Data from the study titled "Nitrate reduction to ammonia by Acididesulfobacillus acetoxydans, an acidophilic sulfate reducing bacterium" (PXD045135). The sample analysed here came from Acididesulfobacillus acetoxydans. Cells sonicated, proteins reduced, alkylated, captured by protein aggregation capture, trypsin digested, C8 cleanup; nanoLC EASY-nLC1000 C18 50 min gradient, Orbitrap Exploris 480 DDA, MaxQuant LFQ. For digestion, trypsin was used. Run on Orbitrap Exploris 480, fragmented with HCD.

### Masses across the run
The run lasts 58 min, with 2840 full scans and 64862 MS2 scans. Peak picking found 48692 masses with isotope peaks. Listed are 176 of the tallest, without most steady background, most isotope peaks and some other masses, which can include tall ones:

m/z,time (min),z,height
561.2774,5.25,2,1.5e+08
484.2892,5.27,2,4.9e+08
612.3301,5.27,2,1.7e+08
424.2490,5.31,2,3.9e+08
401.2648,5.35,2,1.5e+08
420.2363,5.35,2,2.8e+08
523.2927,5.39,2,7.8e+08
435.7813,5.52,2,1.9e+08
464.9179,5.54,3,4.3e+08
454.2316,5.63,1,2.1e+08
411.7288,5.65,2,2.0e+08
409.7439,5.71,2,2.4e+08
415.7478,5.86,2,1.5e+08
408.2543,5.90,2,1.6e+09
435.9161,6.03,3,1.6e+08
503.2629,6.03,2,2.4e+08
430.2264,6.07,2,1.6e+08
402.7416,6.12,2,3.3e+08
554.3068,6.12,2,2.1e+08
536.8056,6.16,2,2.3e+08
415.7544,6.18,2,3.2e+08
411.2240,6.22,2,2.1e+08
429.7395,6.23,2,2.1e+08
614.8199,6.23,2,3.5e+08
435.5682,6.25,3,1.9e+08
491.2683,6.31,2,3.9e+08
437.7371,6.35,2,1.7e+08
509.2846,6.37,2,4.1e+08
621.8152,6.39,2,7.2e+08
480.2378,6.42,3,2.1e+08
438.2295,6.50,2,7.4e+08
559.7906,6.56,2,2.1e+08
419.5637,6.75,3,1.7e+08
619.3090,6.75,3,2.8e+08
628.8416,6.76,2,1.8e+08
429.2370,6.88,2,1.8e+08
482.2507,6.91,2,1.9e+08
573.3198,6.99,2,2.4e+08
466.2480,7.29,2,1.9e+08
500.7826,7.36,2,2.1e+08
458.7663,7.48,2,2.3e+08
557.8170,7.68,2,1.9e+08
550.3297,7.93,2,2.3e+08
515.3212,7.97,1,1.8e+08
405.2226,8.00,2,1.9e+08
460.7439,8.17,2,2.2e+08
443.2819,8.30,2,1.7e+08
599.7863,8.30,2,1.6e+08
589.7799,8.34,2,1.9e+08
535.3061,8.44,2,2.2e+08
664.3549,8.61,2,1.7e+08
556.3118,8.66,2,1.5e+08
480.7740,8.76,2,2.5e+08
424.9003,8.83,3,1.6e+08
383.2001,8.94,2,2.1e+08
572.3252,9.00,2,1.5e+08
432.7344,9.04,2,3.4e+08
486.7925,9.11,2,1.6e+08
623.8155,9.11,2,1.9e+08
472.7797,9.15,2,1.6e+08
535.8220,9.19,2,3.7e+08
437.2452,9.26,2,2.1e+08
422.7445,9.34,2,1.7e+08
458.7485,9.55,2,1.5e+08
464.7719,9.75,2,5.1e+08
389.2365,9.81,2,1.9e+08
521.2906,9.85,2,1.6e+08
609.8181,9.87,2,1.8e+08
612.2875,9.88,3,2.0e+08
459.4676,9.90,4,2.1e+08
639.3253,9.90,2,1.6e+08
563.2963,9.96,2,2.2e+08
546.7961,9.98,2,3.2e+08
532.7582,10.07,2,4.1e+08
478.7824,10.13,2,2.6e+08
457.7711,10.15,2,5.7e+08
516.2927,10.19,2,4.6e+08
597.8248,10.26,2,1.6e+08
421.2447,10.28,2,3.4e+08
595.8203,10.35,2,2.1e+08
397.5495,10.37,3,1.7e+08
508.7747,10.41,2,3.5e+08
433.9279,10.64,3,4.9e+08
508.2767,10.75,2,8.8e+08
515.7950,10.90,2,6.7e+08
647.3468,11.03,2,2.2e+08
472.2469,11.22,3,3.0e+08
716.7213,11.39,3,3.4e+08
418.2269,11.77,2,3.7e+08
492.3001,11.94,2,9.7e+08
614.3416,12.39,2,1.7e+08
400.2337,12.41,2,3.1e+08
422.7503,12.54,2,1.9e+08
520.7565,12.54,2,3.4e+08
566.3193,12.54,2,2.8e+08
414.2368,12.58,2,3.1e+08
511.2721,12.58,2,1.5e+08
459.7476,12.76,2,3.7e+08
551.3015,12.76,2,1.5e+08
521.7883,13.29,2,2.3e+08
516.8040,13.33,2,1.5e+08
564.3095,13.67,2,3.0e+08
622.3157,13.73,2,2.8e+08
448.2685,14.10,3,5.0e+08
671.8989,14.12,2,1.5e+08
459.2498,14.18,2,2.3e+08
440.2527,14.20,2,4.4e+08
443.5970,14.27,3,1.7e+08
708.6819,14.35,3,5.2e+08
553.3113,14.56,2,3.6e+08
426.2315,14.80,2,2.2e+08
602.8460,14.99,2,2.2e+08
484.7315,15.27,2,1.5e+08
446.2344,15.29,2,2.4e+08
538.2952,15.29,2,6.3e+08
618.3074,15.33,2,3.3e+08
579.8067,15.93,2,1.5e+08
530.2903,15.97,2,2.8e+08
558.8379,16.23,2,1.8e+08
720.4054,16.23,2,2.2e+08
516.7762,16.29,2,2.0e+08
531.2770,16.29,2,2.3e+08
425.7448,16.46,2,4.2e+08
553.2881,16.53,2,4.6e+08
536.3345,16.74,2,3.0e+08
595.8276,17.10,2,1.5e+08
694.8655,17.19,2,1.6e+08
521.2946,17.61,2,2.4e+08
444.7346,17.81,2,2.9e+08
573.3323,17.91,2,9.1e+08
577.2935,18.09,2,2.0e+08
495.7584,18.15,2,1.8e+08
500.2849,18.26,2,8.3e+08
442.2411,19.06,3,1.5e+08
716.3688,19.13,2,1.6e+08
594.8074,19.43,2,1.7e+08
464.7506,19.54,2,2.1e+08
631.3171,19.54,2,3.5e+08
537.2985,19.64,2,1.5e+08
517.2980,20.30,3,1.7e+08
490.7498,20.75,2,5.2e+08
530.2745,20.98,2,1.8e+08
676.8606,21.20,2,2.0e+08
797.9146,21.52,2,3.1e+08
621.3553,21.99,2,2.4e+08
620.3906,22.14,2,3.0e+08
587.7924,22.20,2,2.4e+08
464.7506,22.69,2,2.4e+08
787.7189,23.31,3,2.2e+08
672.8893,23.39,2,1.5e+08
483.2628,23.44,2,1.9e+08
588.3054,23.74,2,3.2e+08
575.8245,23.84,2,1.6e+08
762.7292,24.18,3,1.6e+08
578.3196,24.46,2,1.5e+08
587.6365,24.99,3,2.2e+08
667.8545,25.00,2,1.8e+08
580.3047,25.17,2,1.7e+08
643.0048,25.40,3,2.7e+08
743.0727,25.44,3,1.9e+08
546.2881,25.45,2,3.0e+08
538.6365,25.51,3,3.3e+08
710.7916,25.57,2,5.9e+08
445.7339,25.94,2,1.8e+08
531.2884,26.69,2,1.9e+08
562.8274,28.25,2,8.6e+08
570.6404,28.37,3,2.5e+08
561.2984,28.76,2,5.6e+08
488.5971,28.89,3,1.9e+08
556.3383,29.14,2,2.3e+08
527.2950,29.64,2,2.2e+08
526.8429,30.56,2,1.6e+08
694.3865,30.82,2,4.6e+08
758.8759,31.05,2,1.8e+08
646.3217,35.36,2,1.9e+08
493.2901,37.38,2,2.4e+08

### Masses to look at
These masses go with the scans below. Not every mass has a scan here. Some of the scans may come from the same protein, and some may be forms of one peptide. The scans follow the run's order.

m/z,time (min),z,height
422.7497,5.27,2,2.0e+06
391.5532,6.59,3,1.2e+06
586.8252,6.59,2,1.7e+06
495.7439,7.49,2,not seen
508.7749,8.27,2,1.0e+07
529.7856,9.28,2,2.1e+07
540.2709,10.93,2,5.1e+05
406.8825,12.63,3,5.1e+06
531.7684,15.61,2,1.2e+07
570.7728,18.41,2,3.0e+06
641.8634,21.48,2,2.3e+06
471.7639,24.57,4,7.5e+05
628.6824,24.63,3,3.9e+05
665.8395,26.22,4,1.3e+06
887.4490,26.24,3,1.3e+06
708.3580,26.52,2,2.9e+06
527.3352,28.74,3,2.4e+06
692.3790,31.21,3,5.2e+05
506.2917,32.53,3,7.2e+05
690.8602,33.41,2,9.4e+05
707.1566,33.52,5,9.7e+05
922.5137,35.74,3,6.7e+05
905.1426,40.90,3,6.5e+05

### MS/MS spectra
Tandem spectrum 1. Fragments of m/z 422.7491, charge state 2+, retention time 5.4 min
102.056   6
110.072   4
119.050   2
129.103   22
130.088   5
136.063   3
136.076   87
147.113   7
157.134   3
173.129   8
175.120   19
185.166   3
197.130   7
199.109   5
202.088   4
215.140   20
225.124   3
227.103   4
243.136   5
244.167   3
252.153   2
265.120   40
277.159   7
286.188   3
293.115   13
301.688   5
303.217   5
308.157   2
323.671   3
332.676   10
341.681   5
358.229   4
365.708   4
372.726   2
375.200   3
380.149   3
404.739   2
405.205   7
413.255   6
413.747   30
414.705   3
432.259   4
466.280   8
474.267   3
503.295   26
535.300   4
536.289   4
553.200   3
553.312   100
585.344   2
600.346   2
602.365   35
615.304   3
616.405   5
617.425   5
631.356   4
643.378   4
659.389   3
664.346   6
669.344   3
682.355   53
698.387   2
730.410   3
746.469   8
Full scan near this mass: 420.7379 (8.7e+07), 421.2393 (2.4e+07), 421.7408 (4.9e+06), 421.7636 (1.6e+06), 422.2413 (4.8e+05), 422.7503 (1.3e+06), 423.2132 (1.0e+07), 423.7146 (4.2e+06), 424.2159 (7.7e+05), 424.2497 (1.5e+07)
Peptide matches:
1. ELVAREK, 0.80
From: 4-hydroxy-tetrahydrodipicolinate reductase (dapB, A0A8S0Y3X2), if the peptide is right
What each peak is:
- 102.056: a1
- 129.103: y1-18
- 130.088: y1-17
- 147.113: y1
- 215.140: a2
- 225.124: b2-18
- 243.136: b2
- 252.153: y4^2
- 301.688: y5^2
- 358.229: y6^2
- 413.747: precursor-18^2
- 432.259: y3
- 503.295: y4
- 585.344: y5-17
- 602.365: y5
- 698.387: b6

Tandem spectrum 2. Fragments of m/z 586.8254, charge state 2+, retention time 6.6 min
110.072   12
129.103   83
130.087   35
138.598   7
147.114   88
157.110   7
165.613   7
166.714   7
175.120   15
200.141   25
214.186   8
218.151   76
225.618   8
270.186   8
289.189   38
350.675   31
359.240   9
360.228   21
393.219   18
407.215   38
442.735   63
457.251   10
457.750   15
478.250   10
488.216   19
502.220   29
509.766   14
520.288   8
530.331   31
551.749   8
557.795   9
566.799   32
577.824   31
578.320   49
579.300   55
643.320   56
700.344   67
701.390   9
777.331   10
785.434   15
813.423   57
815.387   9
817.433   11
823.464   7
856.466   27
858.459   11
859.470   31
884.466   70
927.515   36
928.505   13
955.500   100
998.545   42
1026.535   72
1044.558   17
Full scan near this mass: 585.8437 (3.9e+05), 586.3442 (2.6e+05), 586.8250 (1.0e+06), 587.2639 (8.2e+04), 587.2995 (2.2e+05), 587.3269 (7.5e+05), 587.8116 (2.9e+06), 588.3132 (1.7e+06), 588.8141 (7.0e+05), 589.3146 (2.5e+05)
Peptide matches:
1. RTAAQDGLAAAK, 0.99
From: UPF0210 protein DEACI_1811 (DEACI_1811, A0A8S0W2Z5)
What each peak is:
- 129.103: y1-18
- 130.087: y1-17
- 147.114: y1
- 200.141: y2-18
- 218.151: y2
- 289.189: y3
- 350.675: b7^2
- 360.228: y4
- 407.215: b8^2
- 442.735: b9^2
- 478.250: b10^2
- 530.331: y6
- 577.824: precursor-18^2
- 578.320: precursor-17^2
- 643.320: b6
- 700.344: b7
- 785.434: a8
- 813.423: b8
- 856.466: a9
- 884.466: b9
- 955.500: b10
- 998.545: y11-18
- 1026.535: b11

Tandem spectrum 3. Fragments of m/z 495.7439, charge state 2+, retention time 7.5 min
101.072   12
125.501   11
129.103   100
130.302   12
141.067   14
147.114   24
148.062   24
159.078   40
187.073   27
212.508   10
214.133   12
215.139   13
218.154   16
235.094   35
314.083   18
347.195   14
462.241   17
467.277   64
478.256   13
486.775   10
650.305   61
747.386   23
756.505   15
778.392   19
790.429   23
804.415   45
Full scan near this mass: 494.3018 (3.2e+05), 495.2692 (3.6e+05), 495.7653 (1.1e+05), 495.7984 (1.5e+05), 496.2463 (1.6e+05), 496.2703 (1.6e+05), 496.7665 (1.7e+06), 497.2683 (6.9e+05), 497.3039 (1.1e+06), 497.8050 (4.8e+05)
Peptide matches:
1. GEGSLEAAEK, 0.90
From: Ferrous iron transport protein B (DEACI_2631, A0A8S0X5V4)
What each peak is:
- 129.103: y1-18
- 147.114: y1
- 159.078: a2
- 187.073: b2
- 347.195: y3
- 747.386: y7
- 804.415: y8

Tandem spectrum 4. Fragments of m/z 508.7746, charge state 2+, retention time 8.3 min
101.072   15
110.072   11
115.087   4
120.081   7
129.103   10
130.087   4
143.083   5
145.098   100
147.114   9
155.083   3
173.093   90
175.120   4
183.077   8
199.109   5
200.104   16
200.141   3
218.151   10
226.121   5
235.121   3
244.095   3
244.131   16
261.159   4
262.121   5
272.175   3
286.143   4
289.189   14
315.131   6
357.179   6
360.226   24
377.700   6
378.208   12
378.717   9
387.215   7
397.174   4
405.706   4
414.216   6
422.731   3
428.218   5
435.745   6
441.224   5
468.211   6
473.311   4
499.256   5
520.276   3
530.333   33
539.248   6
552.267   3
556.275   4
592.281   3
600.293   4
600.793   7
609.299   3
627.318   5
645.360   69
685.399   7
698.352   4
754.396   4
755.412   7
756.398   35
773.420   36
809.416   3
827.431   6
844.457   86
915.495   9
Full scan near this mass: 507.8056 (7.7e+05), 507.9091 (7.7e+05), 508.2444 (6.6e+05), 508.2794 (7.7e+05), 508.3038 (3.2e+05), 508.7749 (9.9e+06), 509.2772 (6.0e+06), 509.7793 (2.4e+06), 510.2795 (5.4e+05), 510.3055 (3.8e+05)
Relative to scan 2, this peptide measures about 156.10 Da lighter. Recurring here: scan 2's y1, y2, y3, y4 and y6.
Peptide matches:
1. TAAQDGLAAAK, 0.99
From: UPF0210 protein DEACI_1811 (DEACI_1811, A0A8S0W2Z5)
What each peak is:
- 101.072: imm Q
- 115.087: internal AA-28
- 129.103: y1-18
- 130.087: y1-17
- 143.083: internal AA
- 145.098: a2
- 147.114: y1
- 155.083: b2-18
- 173.093: b2
- 200.104: internal AQ
- 200.141: y2-18
- 218.151: y2
- 226.121: b3-18
- 244.095: internal QD
- 244.131: b3
- 286.143: internal DGL
- 289.189: y3
- 315.131: internal AQD
- 357.179: internal DGLA
- 360.226: y4
- 378.208: y8-18^2
- 387.215: y8^2
- 414.216: y9-17^2
- 422.731: y9^2
- 473.311: y5
- 530.333: y6
- 645.360: y7
- 755.412: y8-18
- 756.398: y8-17
- 773.420: y8
- 827.431: y9-17
- 844.457: y9
- 915.495: y10

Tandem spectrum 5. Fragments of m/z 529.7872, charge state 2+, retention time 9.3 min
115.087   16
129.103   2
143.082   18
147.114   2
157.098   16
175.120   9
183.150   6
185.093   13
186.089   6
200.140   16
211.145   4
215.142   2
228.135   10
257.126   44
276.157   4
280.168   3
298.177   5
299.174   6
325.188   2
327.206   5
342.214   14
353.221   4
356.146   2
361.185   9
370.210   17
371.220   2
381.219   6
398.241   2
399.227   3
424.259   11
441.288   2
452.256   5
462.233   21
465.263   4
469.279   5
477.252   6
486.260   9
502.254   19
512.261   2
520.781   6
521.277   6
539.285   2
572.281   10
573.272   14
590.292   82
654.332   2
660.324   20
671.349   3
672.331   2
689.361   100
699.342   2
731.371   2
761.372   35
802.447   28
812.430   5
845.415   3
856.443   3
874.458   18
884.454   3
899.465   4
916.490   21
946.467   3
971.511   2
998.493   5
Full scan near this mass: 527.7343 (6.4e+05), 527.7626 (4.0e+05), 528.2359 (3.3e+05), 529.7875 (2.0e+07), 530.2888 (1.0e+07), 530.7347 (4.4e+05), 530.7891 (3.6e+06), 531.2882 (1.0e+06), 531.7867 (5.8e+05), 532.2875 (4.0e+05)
Peptide matches:
1. AANLVQTGER, 0.99
From: UPF0210 protein DEACI_1811 (DEACI_1811, A0A8S0W2Z5)
What each peak is:
- 115.087: a2
- 143.082: b2
- 175.120: y1
- 186.089: internal AN
- 200.140: internal NL-28
- 228.135: internal NL
- 257.126: b3
- 299.174: internal ANL
- 327.206: internal NLV
- 342.214: a4
- 361.185: y3
- 370.210: b4
- 398.241: internal ANLV
- 452.256: b5-17
- 462.233: y4
- 469.279: b5
- 520.781: precursor-18^2
- 521.277: precursor-17^2
- 572.281: y5-18
- 590.292: y5
- 671.349: y6-18
- 672.331: y6-17
- 689.361: y6
- 802.447: y7
- 884.454: b9
- 899.465: y8-17
- 916.490: y8

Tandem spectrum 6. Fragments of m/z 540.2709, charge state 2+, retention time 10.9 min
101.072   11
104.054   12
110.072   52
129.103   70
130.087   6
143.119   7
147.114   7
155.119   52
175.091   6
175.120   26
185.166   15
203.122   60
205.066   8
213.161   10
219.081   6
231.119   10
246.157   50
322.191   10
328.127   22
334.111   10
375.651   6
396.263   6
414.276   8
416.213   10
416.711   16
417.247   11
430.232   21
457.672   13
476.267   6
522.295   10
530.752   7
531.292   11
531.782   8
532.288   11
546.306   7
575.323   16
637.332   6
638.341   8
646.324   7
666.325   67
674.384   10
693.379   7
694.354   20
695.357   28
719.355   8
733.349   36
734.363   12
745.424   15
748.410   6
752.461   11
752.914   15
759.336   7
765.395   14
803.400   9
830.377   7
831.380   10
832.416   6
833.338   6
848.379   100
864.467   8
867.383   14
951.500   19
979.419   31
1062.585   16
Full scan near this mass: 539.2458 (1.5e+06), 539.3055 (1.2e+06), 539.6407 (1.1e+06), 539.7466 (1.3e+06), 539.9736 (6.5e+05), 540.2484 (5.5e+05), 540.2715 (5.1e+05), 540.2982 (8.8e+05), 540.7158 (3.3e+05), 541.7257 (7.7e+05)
Peptide matches:
1. M(ox)GEAVLESAR picked at isotope +1, 0.70
From: UPF0210 protein DEACI_1811 (DEACI_1811, A0A8S0W2Z5), if the peptide is right
What each peak is:
- 104.054: imm M
- 175.120: y1
- 205.066: b2
- 246.157: y2
- 334.111: b3
- 530.752: precursor-18^2
- 575.323: y5
- 674.384: y6
- 745.424: y7

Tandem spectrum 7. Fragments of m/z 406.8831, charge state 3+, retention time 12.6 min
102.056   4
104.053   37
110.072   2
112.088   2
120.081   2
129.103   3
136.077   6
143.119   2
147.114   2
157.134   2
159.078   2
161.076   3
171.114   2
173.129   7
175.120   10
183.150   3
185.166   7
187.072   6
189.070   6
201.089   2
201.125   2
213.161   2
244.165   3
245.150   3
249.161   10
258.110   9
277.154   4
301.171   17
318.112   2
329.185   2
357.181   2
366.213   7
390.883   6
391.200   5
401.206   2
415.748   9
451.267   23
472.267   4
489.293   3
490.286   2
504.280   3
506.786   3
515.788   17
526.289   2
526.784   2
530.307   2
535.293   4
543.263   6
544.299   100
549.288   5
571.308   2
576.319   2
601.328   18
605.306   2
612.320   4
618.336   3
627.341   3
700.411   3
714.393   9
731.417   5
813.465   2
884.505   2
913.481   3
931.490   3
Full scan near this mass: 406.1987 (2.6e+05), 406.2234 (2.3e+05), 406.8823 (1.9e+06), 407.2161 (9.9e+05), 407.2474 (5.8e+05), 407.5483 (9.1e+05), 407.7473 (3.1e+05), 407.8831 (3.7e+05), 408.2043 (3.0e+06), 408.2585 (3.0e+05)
Peptide matches:
1. MGEAVLESARR, 0.99
From: UPF0210 protein DEACI_1811 (DEACI_1811, A0A8S0W2Z5)
What each peak is:
- 102.056: imm E
- 104.053: imm M
- 112.088: imm R-17
- 143.119: internal AV-28
- 159.078: internal SA
- 161.076: a2
- 171.114: internal AV
- 175.120: y1
- 185.166: internal VL-28
- 187.072: internal GE
- 189.070: b2
- 201.089: internal EA
- 213.161: internal VL
- 245.150: y4^2
- 258.110: internal GEA
- 318.112: b3
- 357.181: internal GEAV
- 366.213: y6^2
- 401.206: precursor-17^3
- 415.748: y7^2
- 451.267: y8^2
- 472.267: y4-17
- 489.293: y4
- 506.786: y9-18^2
- 515.788: y9^2
- 535.293: y10-18^2
- 544.299: y10^2
- 618.336: y5
- 714.393: y6-17
- 731.417: y6
- 813.465: y7-17
- 884.505: y8-17

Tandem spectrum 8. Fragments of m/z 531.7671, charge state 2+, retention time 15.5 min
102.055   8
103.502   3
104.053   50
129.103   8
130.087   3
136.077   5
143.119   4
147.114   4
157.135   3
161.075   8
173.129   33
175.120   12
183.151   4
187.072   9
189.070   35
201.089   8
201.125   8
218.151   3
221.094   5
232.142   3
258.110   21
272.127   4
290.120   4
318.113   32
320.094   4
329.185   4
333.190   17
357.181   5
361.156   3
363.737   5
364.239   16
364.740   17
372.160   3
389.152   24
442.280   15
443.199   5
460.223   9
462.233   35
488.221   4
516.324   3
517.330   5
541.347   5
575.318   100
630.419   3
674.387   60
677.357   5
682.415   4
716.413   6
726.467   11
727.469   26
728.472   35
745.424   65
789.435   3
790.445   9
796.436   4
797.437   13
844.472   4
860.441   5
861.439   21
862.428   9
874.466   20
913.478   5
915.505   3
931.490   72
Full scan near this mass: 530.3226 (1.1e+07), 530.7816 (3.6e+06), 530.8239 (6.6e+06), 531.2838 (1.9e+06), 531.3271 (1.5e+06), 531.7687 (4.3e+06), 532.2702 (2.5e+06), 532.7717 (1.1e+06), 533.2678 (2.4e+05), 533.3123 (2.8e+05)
Against scan 7, the neutral mass is about 156.11 Da lighter. Recurring here: that scan's b2, b3 and y1. Moved by the same mass: scan 7's y4 to 333.190 (y3 here), y5 to 462.233 (y4 here), y6 to 575.318 (y5 here).
Peptide matches:
1. MGEAVLESAR, 0.99
From: UPF0210 protein DEACI_1811 (DEACI_1811, A0A8S0W2Z5)
What each peak is:
- 102.055: imm E
- 104.053: imm M
- 161.075: a2
- 175.120: y1
- 187.072: internal GE
- 189.070: b2
- 201.089: internal EA
- 258.110: internal GEA
- 290.120: a3
- 318.113: b3
- 329.185: y6-17^2
- 333.190: y3
- 357.181: internal GEAV
- 361.156: a4
- 389.152: b4
- 460.223: a5
- 462.233: y4
- 488.221: b5
- 575.318: y5
- 674.387: y6
- 745.424: y7
- 874.466: y8
- 913.478: y9-18
- 931.490: y9

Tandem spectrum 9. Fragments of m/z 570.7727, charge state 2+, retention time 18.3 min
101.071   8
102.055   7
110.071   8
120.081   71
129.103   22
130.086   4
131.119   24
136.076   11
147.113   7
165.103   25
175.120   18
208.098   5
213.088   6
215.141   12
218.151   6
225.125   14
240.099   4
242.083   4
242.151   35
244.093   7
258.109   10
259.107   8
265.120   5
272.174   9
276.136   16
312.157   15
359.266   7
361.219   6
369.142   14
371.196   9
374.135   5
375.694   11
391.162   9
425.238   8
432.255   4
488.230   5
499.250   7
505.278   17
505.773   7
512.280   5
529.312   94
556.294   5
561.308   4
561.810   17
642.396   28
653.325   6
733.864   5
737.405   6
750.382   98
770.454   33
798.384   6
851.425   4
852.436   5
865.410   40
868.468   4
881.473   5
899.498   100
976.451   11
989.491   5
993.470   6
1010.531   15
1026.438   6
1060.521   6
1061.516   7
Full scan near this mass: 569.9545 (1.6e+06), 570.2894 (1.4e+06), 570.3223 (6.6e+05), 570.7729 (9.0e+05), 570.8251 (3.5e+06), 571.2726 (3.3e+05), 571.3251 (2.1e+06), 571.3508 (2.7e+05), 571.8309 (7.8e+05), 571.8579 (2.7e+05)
Peptide matches:
1. FQDPYESVR, 0.99
From: DUF362 domain-containing protein (DEACI_1875, A0A8S0WFN9)
What each peak is:
- 101.071: imm Q
- 102.055: imm E
- 120.081: imm F
- 136.076: imm Y
- 175.120: y1
- 259.107: b2-17
- 276.136: b2
- 361.219: y3
- 374.135: b3-17
- 375.694: y6^2
- 391.162: b3
- 488.230: y8-18^2
- 653.325: y5
- 750.382: y6
- 865.410: y7
- 976.451: y8-17
- 993.470: y8
Likely also present: LQEQLPSGIR [z=2] - b2 242.151, b3 371.196, b4 499.250, y5 529.312, y6 642.396, y7 770.454, y8 899.498

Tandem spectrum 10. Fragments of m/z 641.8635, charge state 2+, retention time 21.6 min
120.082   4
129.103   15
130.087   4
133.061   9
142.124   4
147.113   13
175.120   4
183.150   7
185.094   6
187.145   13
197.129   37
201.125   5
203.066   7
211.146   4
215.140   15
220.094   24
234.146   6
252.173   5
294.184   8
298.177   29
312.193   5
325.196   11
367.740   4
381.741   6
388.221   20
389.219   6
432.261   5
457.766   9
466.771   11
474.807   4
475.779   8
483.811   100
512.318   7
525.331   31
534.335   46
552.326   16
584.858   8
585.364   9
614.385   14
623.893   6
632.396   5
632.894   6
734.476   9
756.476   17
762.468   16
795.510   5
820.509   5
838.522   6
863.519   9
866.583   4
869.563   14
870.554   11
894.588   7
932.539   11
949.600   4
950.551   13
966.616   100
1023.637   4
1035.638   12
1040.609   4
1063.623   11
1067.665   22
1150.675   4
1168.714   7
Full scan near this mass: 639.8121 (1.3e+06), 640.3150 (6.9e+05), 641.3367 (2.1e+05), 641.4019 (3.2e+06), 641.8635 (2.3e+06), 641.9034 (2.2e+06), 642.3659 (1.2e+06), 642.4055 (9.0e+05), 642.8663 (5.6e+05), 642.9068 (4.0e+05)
Peptide matches:
1. GGRIPAPITSLSN, 0.99
From: UPF0210 protein DEACI_1811 (DEACI_1811, A0A8S0W2Z5)
What each peak is:
- 133.061: y1
- 203.066: y2-17
- 220.094: y2
- 325.196: b7^2
- 381.741: b8^2
- 432.261: b9^2
- 466.771: b10-18^2
- 475.779: b10^2
- 552.326: b6
- 734.476: a8
- 762.468: b8
- 863.519: b9
- 932.539: b10-18
- 950.551: b10
- 1035.638: a11
- 1063.623: b11
- 1150.675: b12
Likely also present: LTTPLIRVPGSK [z=2] - y1 147.113, b2 215.140, y2 234.146, y4 388.221, y7 756.476, b7 795.510, y8 869.563, b8 894.588, y9 966.616, y10 1067.665, y11 1168.714

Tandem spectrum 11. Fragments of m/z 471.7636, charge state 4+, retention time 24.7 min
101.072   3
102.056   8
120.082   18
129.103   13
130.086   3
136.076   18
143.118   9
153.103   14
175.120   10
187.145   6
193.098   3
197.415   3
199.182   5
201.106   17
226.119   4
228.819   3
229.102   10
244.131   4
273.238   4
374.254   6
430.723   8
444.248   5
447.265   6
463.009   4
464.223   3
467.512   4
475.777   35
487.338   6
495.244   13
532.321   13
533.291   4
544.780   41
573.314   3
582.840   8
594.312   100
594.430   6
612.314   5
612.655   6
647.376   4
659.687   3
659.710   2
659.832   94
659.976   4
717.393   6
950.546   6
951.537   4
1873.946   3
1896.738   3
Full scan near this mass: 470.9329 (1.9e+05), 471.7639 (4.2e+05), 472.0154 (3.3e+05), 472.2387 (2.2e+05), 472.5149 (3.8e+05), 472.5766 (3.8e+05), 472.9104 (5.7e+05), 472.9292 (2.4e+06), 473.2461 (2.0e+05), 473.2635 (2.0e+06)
Peptide matches:
1. DKSIFETIGYDKLAKR, 0.98
From: DUF362 domain-containing protein (DEACI_1875, A0A8S0WFN9)
What each peak is:
- 102.056: imm E
- 120.082: imm F
- 136.076: imm Y
- 175.120: y1
- 226.119: b2-18
- 244.131: b2
- 374.254: y3
- 444.248: b4
- 447.265: y7^2
- 467.512: precursor-17^4
- 475.777: y8^2
- 487.338: y4
- 532.321: y9^2
- 573.314: b5-18
- 582.840: y10^2
- 950.546: y8

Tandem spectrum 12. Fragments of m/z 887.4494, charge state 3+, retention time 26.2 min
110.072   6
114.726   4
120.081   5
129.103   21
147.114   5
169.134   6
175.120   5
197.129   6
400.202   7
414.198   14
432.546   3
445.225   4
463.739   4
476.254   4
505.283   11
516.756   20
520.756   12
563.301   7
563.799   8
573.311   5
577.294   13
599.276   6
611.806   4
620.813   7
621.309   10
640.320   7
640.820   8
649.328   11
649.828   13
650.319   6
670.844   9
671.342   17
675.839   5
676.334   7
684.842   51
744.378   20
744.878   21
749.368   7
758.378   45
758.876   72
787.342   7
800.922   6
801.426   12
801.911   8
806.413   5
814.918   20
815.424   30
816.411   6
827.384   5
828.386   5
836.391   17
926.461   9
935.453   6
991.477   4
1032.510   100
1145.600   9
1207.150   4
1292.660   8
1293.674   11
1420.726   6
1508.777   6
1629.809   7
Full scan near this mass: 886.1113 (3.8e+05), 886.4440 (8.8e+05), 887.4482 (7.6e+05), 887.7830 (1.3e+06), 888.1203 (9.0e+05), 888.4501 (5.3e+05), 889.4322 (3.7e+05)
Peptide matches:
1. KGGAMASSHVGGLSGAFIPVSEDAGMVK, 0.99
From: UPF0210 protein DEACI_1811 (DEACI_1811, A0A8S0W2Z5)
What each peak is:
- 110.072: imm H
- 120.081: imm F
- 129.103: y1-18
- 147.114: y1
- 169.134: internal PV-28
- 197.129: internal PV
- 414.198: b9^2
- 445.225: b5
- 463.739: b10^2
- 505.283: y5
- 516.756: y10^2
- 520.756: b12^2
- 573.311: y11^2
- 577.294: b13^2
- 611.806: b14-18^2
- 620.813: b14^2
- 621.309: b14^2 M+1
- 640.320: b15-18^2
- 640.820: b15-17^2
- 649.328: b15^2
- 649.828: b15^2 M+1
- 675.839: b16-18^2
- 676.334: b16-17^2
- 684.842: b16^2
- 749.368: b17-18^2
- 758.378: b17^2
- 758.876: b17^2 M+1
- 801.911: y16-18^2
- 806.413: b18-17^2
- 814.918: b18^2
- 815.424: b18^2 M+1
- 827.384: b9
- 836.391: y8
- 926.461: b10
- 935.453: y9
- 1032.510: y10
- 1145.600: y11
- 1292.660: y12
- 1293.674: y12 M+1
- 1420.726: y14

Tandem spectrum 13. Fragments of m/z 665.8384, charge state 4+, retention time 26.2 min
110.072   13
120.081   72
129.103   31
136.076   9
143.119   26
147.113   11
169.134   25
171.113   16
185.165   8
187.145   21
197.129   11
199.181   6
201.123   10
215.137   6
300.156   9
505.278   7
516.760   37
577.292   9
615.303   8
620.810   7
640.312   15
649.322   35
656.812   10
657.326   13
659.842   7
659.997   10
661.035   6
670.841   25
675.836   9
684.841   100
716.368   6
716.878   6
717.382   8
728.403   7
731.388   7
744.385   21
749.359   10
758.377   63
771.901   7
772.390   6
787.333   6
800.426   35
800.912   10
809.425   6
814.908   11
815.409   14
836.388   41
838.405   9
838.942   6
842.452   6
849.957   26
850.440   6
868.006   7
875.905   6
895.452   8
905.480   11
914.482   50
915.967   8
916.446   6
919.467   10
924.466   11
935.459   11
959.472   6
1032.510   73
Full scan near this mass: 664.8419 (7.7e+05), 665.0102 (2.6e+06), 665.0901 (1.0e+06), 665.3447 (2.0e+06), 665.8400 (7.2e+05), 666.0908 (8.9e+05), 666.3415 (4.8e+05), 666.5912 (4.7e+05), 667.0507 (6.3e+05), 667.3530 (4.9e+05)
The same neutral mass as scan 12, at another charge and at about the same time. Recurring here: scan 12's b17^2, b18^2, y1, y5, y8, y9, y10 and y10^2.
Peptide matches:
1. KGGAMASSHVGGLSGAFIPVSEDAGMVK, 0.90
From: UPF0210 protein DEACI_1811 (DEACI_1811, A0A8S0W2Z5)
What each peak is:
- 110.072: imm H
- 120.081: imm F
- 129.103: y1-18
- 143.119: internal GL-28
- 147.113: y1
- 169.134: internal PV-28
- 171.113: internal GL
- 197.129: internal PV
- 201.123: internal LS
- 505.278: y5
- 516.760: y10^2
- 577.292: b13^2
- 620.810: b14^2
- 640.312: b15-18^2
- 649.322: b15^2
- 675.836: b16-18^2
- 684.841: b16^2
- 749.359: y7
- 758.377: b17^2
- 814.908: b18^2
- 815.409: b18^2 M+1
- 836.388: y8
- 935.459: y9
- 1032.510: y10

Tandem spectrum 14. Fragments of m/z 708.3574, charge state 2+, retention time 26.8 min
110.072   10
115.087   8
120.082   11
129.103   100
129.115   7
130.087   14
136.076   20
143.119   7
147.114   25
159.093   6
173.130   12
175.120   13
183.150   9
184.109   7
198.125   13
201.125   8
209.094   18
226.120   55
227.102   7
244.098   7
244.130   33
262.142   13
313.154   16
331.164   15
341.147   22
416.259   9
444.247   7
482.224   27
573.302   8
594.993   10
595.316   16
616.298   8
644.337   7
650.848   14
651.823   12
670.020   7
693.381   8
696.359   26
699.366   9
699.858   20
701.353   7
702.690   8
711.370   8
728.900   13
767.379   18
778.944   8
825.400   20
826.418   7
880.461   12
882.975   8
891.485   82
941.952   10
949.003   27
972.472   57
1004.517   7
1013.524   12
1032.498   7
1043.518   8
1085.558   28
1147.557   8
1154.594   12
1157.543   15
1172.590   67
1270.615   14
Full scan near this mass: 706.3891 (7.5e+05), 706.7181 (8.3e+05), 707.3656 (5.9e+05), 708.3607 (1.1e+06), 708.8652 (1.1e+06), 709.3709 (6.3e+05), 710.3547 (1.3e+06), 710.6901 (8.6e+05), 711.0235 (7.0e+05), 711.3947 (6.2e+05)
Against scan 11, this peptide measures about 468.33 Da lighter. Recurring here: that scan's b2 and b4. Shifted by that mass: that scan's y8 to 482.224 (y4 here).
Peptide matches:
1. DKSIFETIGYDK, 0.99
From: DUF362 domain-containing protein (DEACI_1875, A0A8S0WFN9)
What each peak is:
- 120.082: imm F
- 129.103: y1-18
- 130.087: y1-17
- 136.076: imm Y
- 147.114: y1
- 173.130: internal SI-28
- 201.125: internal SI
- 226.120: b2-18
- 227.102: b2-17
- 244.130: b2
- 262.142: y2
- 313.154: b3-18
- 331.164: b3
- 444.247: b4
- 482.224: y4
- 573.302: b5-18
- 595.316: y5
- 650.848: y11^2
- 696.359: y6
- 699.366: precursor-18^2
- 825.400: y7
- 972.472: y8
- 1085.558: y9
- 1154.594: b10
- 1172.590: y10

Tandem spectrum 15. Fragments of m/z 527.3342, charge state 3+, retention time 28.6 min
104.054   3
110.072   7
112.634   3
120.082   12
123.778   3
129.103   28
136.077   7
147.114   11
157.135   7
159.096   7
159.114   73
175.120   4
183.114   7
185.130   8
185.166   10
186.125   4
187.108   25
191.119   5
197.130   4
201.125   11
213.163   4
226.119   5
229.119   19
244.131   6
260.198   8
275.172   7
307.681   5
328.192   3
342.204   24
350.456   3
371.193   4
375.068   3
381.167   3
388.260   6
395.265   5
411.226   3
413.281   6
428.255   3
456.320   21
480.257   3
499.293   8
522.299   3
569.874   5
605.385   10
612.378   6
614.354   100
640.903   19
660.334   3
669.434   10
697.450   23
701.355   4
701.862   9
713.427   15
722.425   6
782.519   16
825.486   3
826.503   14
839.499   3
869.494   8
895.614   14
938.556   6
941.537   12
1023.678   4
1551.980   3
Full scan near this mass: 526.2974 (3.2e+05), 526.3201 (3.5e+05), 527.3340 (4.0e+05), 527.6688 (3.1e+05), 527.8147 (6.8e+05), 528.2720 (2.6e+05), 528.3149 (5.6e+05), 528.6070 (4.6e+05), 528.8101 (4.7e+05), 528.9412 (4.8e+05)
Peptide matches:
1. SVLAADKIINVPVLK, 0.99
From: DUF362 domain-containing protein (DEACI_1875, A0A8S0WFN9)
What each peak is:
- 129.103: y1-18
- 147.114: y1
- 159.114: a2
- 187.108: b2
- 260.198: y2
- 371.193: internal LAAD
- 428.255: internal ADKI
- 456.320: y4
- 569.874: y10^2
- 605.385: y11^2
- 640.903: y12^2
- 669.434: y6
- 697.450: y13^2
- 782.519: y7
- 895.614: y8
- 1023.678: y9
Likely also present: LDLVPELAGK [z=2] - b2 229.119, y3 275.172, b3 342.204, y4 388.260, y6 614.354, y7 713.427, y8 826.503, y9 941.537

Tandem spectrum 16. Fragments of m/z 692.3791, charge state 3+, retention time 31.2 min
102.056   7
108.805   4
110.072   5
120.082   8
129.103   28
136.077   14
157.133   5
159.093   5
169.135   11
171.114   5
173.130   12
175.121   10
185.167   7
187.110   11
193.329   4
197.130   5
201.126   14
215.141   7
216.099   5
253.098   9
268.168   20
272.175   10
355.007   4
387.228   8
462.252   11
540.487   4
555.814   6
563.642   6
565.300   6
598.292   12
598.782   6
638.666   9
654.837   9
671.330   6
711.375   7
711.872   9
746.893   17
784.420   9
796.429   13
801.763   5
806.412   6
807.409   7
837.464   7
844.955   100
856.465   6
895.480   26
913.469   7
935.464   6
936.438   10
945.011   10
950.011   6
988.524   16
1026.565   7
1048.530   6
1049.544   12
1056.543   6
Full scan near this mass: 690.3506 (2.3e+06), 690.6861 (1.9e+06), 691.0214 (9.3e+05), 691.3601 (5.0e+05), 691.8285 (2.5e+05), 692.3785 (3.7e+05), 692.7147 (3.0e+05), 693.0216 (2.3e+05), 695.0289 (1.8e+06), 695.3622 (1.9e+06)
Peptide matches:
1. VSVTPVALIGSGFNRDGMVR, 0.99
From: UPF0210 protein DEACI_1811 (DEACI_1811, A0A8S0W2Z5)
What each peak is:
- 120.082: imm F
- 169.135: internal PV-28
- 171.114: internal VA
- 173.130: internal VT-28
- 175.121: y1
- 187.110: b2
- 197.130: internal PV
- 201.126: internal VT
- 268.168: b3-18
- 387.228: b4
- 462.252: y4
- 598.292: y11^2
- 654.837: y12^2
- 711.375: y13^2
- 711.872: y13^2 M+1
- 746.893: y14^2
- 796.429: y15^2
- 844.955: y16^2
- 895.480: y17^2
- 945.011: y18^2
- 988.524: y19^2

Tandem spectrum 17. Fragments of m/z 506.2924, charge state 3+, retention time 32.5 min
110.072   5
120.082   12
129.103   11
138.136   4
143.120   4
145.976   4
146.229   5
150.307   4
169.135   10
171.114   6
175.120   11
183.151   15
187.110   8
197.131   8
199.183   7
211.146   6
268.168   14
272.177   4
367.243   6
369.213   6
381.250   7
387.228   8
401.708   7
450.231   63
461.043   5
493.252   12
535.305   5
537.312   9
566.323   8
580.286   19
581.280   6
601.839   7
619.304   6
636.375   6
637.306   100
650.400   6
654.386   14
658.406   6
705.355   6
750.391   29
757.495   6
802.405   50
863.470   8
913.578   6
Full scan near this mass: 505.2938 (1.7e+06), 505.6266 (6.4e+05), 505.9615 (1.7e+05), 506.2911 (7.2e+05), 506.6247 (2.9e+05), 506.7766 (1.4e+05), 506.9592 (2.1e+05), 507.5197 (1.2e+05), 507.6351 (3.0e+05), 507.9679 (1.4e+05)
Compared with scan 16, this peptide measures about 558.26 Da lighter. The peaks in common include scan 16's b2, b4 and y1.
Peptide matches:
1. VSVTPVALIGSGFNR, 0.99
From: UPF0210 protein DEACI_1811 (DEACI_1811, A0A8S0W2Z5)
What each peak is:
- 120.082: imm F
- 143.120: internal VA-28
- 169.135: internal PV-28
- 171.114: internal VA
- 175.120: y1
- 187.110: b2
- 197.131: internal PV
- 268.168: b3-18
- 369.213: b4-18
- 381.250: internal PVAL
- 387.228: b4
- 493.252: y4
- 580.286: y5
- 619.304: y6-18
- 636.375: b7-18
- 637.306: y6
- 654.386: b7
- 750.391: y7
- 863.470: y8

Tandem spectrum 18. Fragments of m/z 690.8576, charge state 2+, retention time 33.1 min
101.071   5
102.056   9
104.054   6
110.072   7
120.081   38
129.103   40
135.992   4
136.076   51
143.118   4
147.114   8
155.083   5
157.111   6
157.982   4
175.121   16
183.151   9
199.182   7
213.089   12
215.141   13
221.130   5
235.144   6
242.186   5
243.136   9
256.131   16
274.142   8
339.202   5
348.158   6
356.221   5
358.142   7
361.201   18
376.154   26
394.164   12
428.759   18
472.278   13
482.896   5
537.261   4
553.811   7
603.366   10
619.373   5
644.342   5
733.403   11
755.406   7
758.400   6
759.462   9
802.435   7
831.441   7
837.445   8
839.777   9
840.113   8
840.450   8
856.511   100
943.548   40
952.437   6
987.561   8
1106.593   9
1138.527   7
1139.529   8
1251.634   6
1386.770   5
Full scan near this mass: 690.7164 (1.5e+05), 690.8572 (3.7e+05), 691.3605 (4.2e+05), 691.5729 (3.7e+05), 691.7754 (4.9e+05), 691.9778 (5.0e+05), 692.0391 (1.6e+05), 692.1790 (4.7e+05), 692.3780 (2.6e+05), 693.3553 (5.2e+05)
Peptide matches:
1. ETYMPGVMLAIR, 0.99
From: 4-hydroxy-tetrahydrodipicolinate reductase (dapB, A0A8S0Y3X2)
What each peak is:
- 102.056: a1
- 104.054: imm M
- 136.076: imm Y
- 157.111: y1-18
- 175.121: y1
- 213.089: b2-18
- 376.154: b3-18
- 394.164: b3
- 428.759: y8^2
- 603.366: y5
- 759.462: y7
- 856.511: y8
- 987.561: y9

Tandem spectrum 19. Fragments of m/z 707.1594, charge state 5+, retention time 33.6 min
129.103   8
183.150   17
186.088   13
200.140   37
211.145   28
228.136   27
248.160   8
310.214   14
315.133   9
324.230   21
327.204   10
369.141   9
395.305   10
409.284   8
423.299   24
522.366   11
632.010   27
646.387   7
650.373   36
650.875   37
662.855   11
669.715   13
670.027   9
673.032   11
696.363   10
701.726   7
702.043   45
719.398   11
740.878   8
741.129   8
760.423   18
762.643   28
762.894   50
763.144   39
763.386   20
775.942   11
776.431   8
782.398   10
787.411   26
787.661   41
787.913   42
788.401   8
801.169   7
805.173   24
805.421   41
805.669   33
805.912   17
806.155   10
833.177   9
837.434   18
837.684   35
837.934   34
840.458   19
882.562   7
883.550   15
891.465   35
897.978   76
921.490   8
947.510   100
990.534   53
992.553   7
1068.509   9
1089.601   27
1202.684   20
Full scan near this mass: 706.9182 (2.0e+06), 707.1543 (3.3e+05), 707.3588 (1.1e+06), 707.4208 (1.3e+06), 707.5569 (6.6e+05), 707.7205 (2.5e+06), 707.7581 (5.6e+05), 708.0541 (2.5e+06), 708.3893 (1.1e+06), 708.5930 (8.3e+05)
Peptide matches: unknown
Part of the spectrum fits: LPLVVMNGDLLTK [z=2] - b2 211.145, y2 248.160, b3 324.230, b4 423.299, b5 522.366, y7 760.423, y8 891.465, y9 990.534, y10 1089.601, y11 1202.684

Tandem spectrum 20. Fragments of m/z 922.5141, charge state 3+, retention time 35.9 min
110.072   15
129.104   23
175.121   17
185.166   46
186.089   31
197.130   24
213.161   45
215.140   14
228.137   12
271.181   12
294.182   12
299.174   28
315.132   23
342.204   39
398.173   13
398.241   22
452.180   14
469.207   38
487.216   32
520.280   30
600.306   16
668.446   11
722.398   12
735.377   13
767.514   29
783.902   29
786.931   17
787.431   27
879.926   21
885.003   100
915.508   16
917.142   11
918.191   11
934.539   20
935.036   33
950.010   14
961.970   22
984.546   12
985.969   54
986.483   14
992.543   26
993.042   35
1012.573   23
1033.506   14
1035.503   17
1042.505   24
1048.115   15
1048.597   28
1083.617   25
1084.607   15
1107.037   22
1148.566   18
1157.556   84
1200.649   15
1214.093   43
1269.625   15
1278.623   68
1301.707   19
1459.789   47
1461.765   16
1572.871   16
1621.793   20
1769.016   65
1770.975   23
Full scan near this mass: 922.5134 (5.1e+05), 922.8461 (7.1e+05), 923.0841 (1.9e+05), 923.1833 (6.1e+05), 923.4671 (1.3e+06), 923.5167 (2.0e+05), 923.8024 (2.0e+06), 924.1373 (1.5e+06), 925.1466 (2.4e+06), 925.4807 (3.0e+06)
Peptide matches:
1. NAETAIAAGVVPVIGTTGLDEAEIGKIR, 0.90
From: 4-hydroxy-tetrahydrodipicolinate reductase (dapB, A0A8S0Y3X2)
What each peak is:
- 175.121: y1
- 186.089: b2
- 228.137: internal AGV
- 271.181: y2-17
- 299.174: internal AAGV
- 315.132: b3
- 398.173: b4-18
- 469.207: b5-18
- 487.216: b5
- 600.306: b6
- 786.931: y15^2
- 787.431: y15^2 M+1
- 885.003: y17^2
- 915.508: y8
- 934.539: y18^2
- 935.036: y18^2 M+1
- 1012.573: y20^2
- 1048.115: y21^2
- 1083.617: y22^2
- 1200.649: y11
- 1301.707: y12
- 1459.789: y14
- 1572.871: y15
- 1769.016: y17

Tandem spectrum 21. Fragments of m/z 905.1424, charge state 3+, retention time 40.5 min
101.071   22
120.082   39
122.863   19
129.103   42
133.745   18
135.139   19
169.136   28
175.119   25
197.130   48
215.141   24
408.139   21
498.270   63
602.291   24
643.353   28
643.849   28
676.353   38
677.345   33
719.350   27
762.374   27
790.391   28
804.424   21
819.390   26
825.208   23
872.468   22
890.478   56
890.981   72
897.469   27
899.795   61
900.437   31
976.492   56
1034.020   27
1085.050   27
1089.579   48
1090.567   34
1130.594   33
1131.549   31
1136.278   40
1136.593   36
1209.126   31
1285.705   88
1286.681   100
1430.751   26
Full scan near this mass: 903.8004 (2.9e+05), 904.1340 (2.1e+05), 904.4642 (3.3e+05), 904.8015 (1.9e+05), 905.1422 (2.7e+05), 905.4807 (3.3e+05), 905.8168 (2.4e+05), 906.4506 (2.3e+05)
Peptide matches:
1. QAGDRVEFGGLLGGAPVISVNPFAADR, 0.60
From: UPF0210 protein DEACI_1811 (DEACI_1811, A0A8S0W2Z5), if the peptide is right
What each peak is:
- 101.071: a1
- 120.082: imm F
- 175.119: y1
- 643.353: y12^2
- 643.849: y12^2 M+1
- 676.353: y6
- 790.391: y7
- 804.424: b17-17^2
- 976.492: y9
- 1089.579: y10
- 1285.705: y12

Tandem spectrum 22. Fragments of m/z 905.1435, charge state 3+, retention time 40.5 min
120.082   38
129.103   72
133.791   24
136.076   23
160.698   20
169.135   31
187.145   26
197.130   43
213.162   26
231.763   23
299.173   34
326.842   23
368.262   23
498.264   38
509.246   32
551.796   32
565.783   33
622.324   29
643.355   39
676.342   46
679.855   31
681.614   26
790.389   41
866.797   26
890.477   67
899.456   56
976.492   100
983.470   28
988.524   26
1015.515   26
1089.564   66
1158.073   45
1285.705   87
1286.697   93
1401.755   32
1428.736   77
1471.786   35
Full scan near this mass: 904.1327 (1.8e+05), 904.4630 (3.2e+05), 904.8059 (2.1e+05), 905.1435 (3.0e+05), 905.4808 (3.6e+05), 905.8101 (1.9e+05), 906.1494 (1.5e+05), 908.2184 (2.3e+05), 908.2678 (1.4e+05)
Peptide matches:
1. QAGDRVEFGGLLGGAPVISVNPFAADR, 0.90
From: UPF0210 protein DEACI_1811 (DEACI_1811, A0A8S0W2Z5)
What each peak is:
- 120.082: imm F
- 169.135: internal PV-28
- 197.130: internal PV
- 213.162: internal VI
- 299.173: internal LGGA
- 509.246: b10^2
- 565.783: b11^2
- 622.324: b12^2
- 643.355: y12^2
- 676.342: y6
- 790.389: y7
- 899.456: precursor-17^3
- 976.492: y9
- 1089.564: y10
- 1285.705: y12
- 1428.736: b15

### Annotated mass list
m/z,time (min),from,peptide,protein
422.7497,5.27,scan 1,ELVAREK (uncertain),"dapB, if the peptide is right"
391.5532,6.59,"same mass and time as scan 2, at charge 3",RTAAQDGLAAAK,UPF0210 protein DEACI_1811 (A0A8S0W2Z5)
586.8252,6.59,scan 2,RTAAQDGLAAAK,UPF0210 protein DEACI_1811 (A0A8S0W2Z5)
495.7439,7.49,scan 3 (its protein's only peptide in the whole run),GEGSLEAAEK,Ferrous iron transport protein B (A0A8S0X5V4) (rests on one peptide)
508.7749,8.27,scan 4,TAAQDGLAAAK,UPF0210 protein DEACI_1811 (A0A8S0W2Z5)
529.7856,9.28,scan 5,AANLVQTGER,UPF0210 protein DEACI_1811 (A0A8S0W2Z5)
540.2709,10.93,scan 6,M(ox)GEAVLESAR picked at isotope +1 (uncertain),"UPF0210 protein DEACI_1811 (A0A8S0W2Z5), if the peptide is right"
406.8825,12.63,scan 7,MGEAVLESARR,UPF0210 protein DEACI_1811 (A0A8S0W2Z5)
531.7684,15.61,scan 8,MGEAVLESAR,UPF0210 protein DEACI_1811 (A0A8S0W2Z5)
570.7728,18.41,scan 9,FQDPYESVR,DUF362 domain-containing protein (A0A8S0WFN9)
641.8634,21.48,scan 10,GGRIPAPITSLSN,UPF0210 protein DEACI_1811 (A0A8S0W2Z5)
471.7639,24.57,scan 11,DKSIFETIGYDKLAKR,DUF362 domain-containing protein (A0A8S0WFN9)
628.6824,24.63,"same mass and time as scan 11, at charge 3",DKSIFETIGYDKLAKR,DUF362 domain-containing protein (A0A8S0WFN9)
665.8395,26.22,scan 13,KGGAMASSHVGGLSGAFIPVSEDAGMVK,UPF0210 protein DEACI_1811 (A0A8S0W2Z5)
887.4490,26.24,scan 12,KGGAMASSHVGGLSGAFIPVSEDAGMVK,UPF0210 protein DEACI_1811 (A0A8S0W2Z5)
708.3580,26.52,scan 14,DKSIFETIGYDK,DUF362 domain-containing protein (A0A8S0WFN9)
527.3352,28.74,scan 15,SVLAADKIINVPVLK,DUF362 domain-containing protein (A0A8S0WFN9)
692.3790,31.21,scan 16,VSVTPVALIGSGFNRDGMVR,UPF0210 protein DEACI_1811 (A0A8S0W2Z5)
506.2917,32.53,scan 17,VSVTPVALIGSGFNR,UPF0210 protein DEACI_1811 (A0A8S0W2Z5)
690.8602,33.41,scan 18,ETYMPGVMLAIR,dapB
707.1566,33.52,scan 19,unknown,-
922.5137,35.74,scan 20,NAETAIAAGVVPVIGTTGLDEAEIGKIR,dapB
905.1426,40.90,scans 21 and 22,QAGDRVEFGGLLGGAPVISVNPFAADR,UPF0210 protein DEACI_1811 (A0A8S0W2Z5)

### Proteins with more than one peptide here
- Scans 2, 4, 5, 7, 8, 10, 12, 13, 16, 17 and 22: 10 peptides of UPF0210 protein DEACI_1811 (DEACI_1811, A0A8S0W2Z5). These scans cover residues 56-65, 79-98, 168-189, 319-346, 412-438 and 443-455 of its 455 residues. Scans 6 and 21 may belong here too.
- Scans 9, 11, 14 and 15: 4 peptides of DUF362 domain-containing protein (DEACI_1875, A0A8S0WFN9). These scans cover residues 11-19, 93-108 and 136-150 of its 431 residues.
- Scans 18 and 20: 2 peptides of 4-hydroxy-tetrahydrodipicolinate reductase (dapB, A0A8S0Y3X2). These scans cover residues 86-113 and 239-250 of its 267 residues. Scan 1 may belong here too.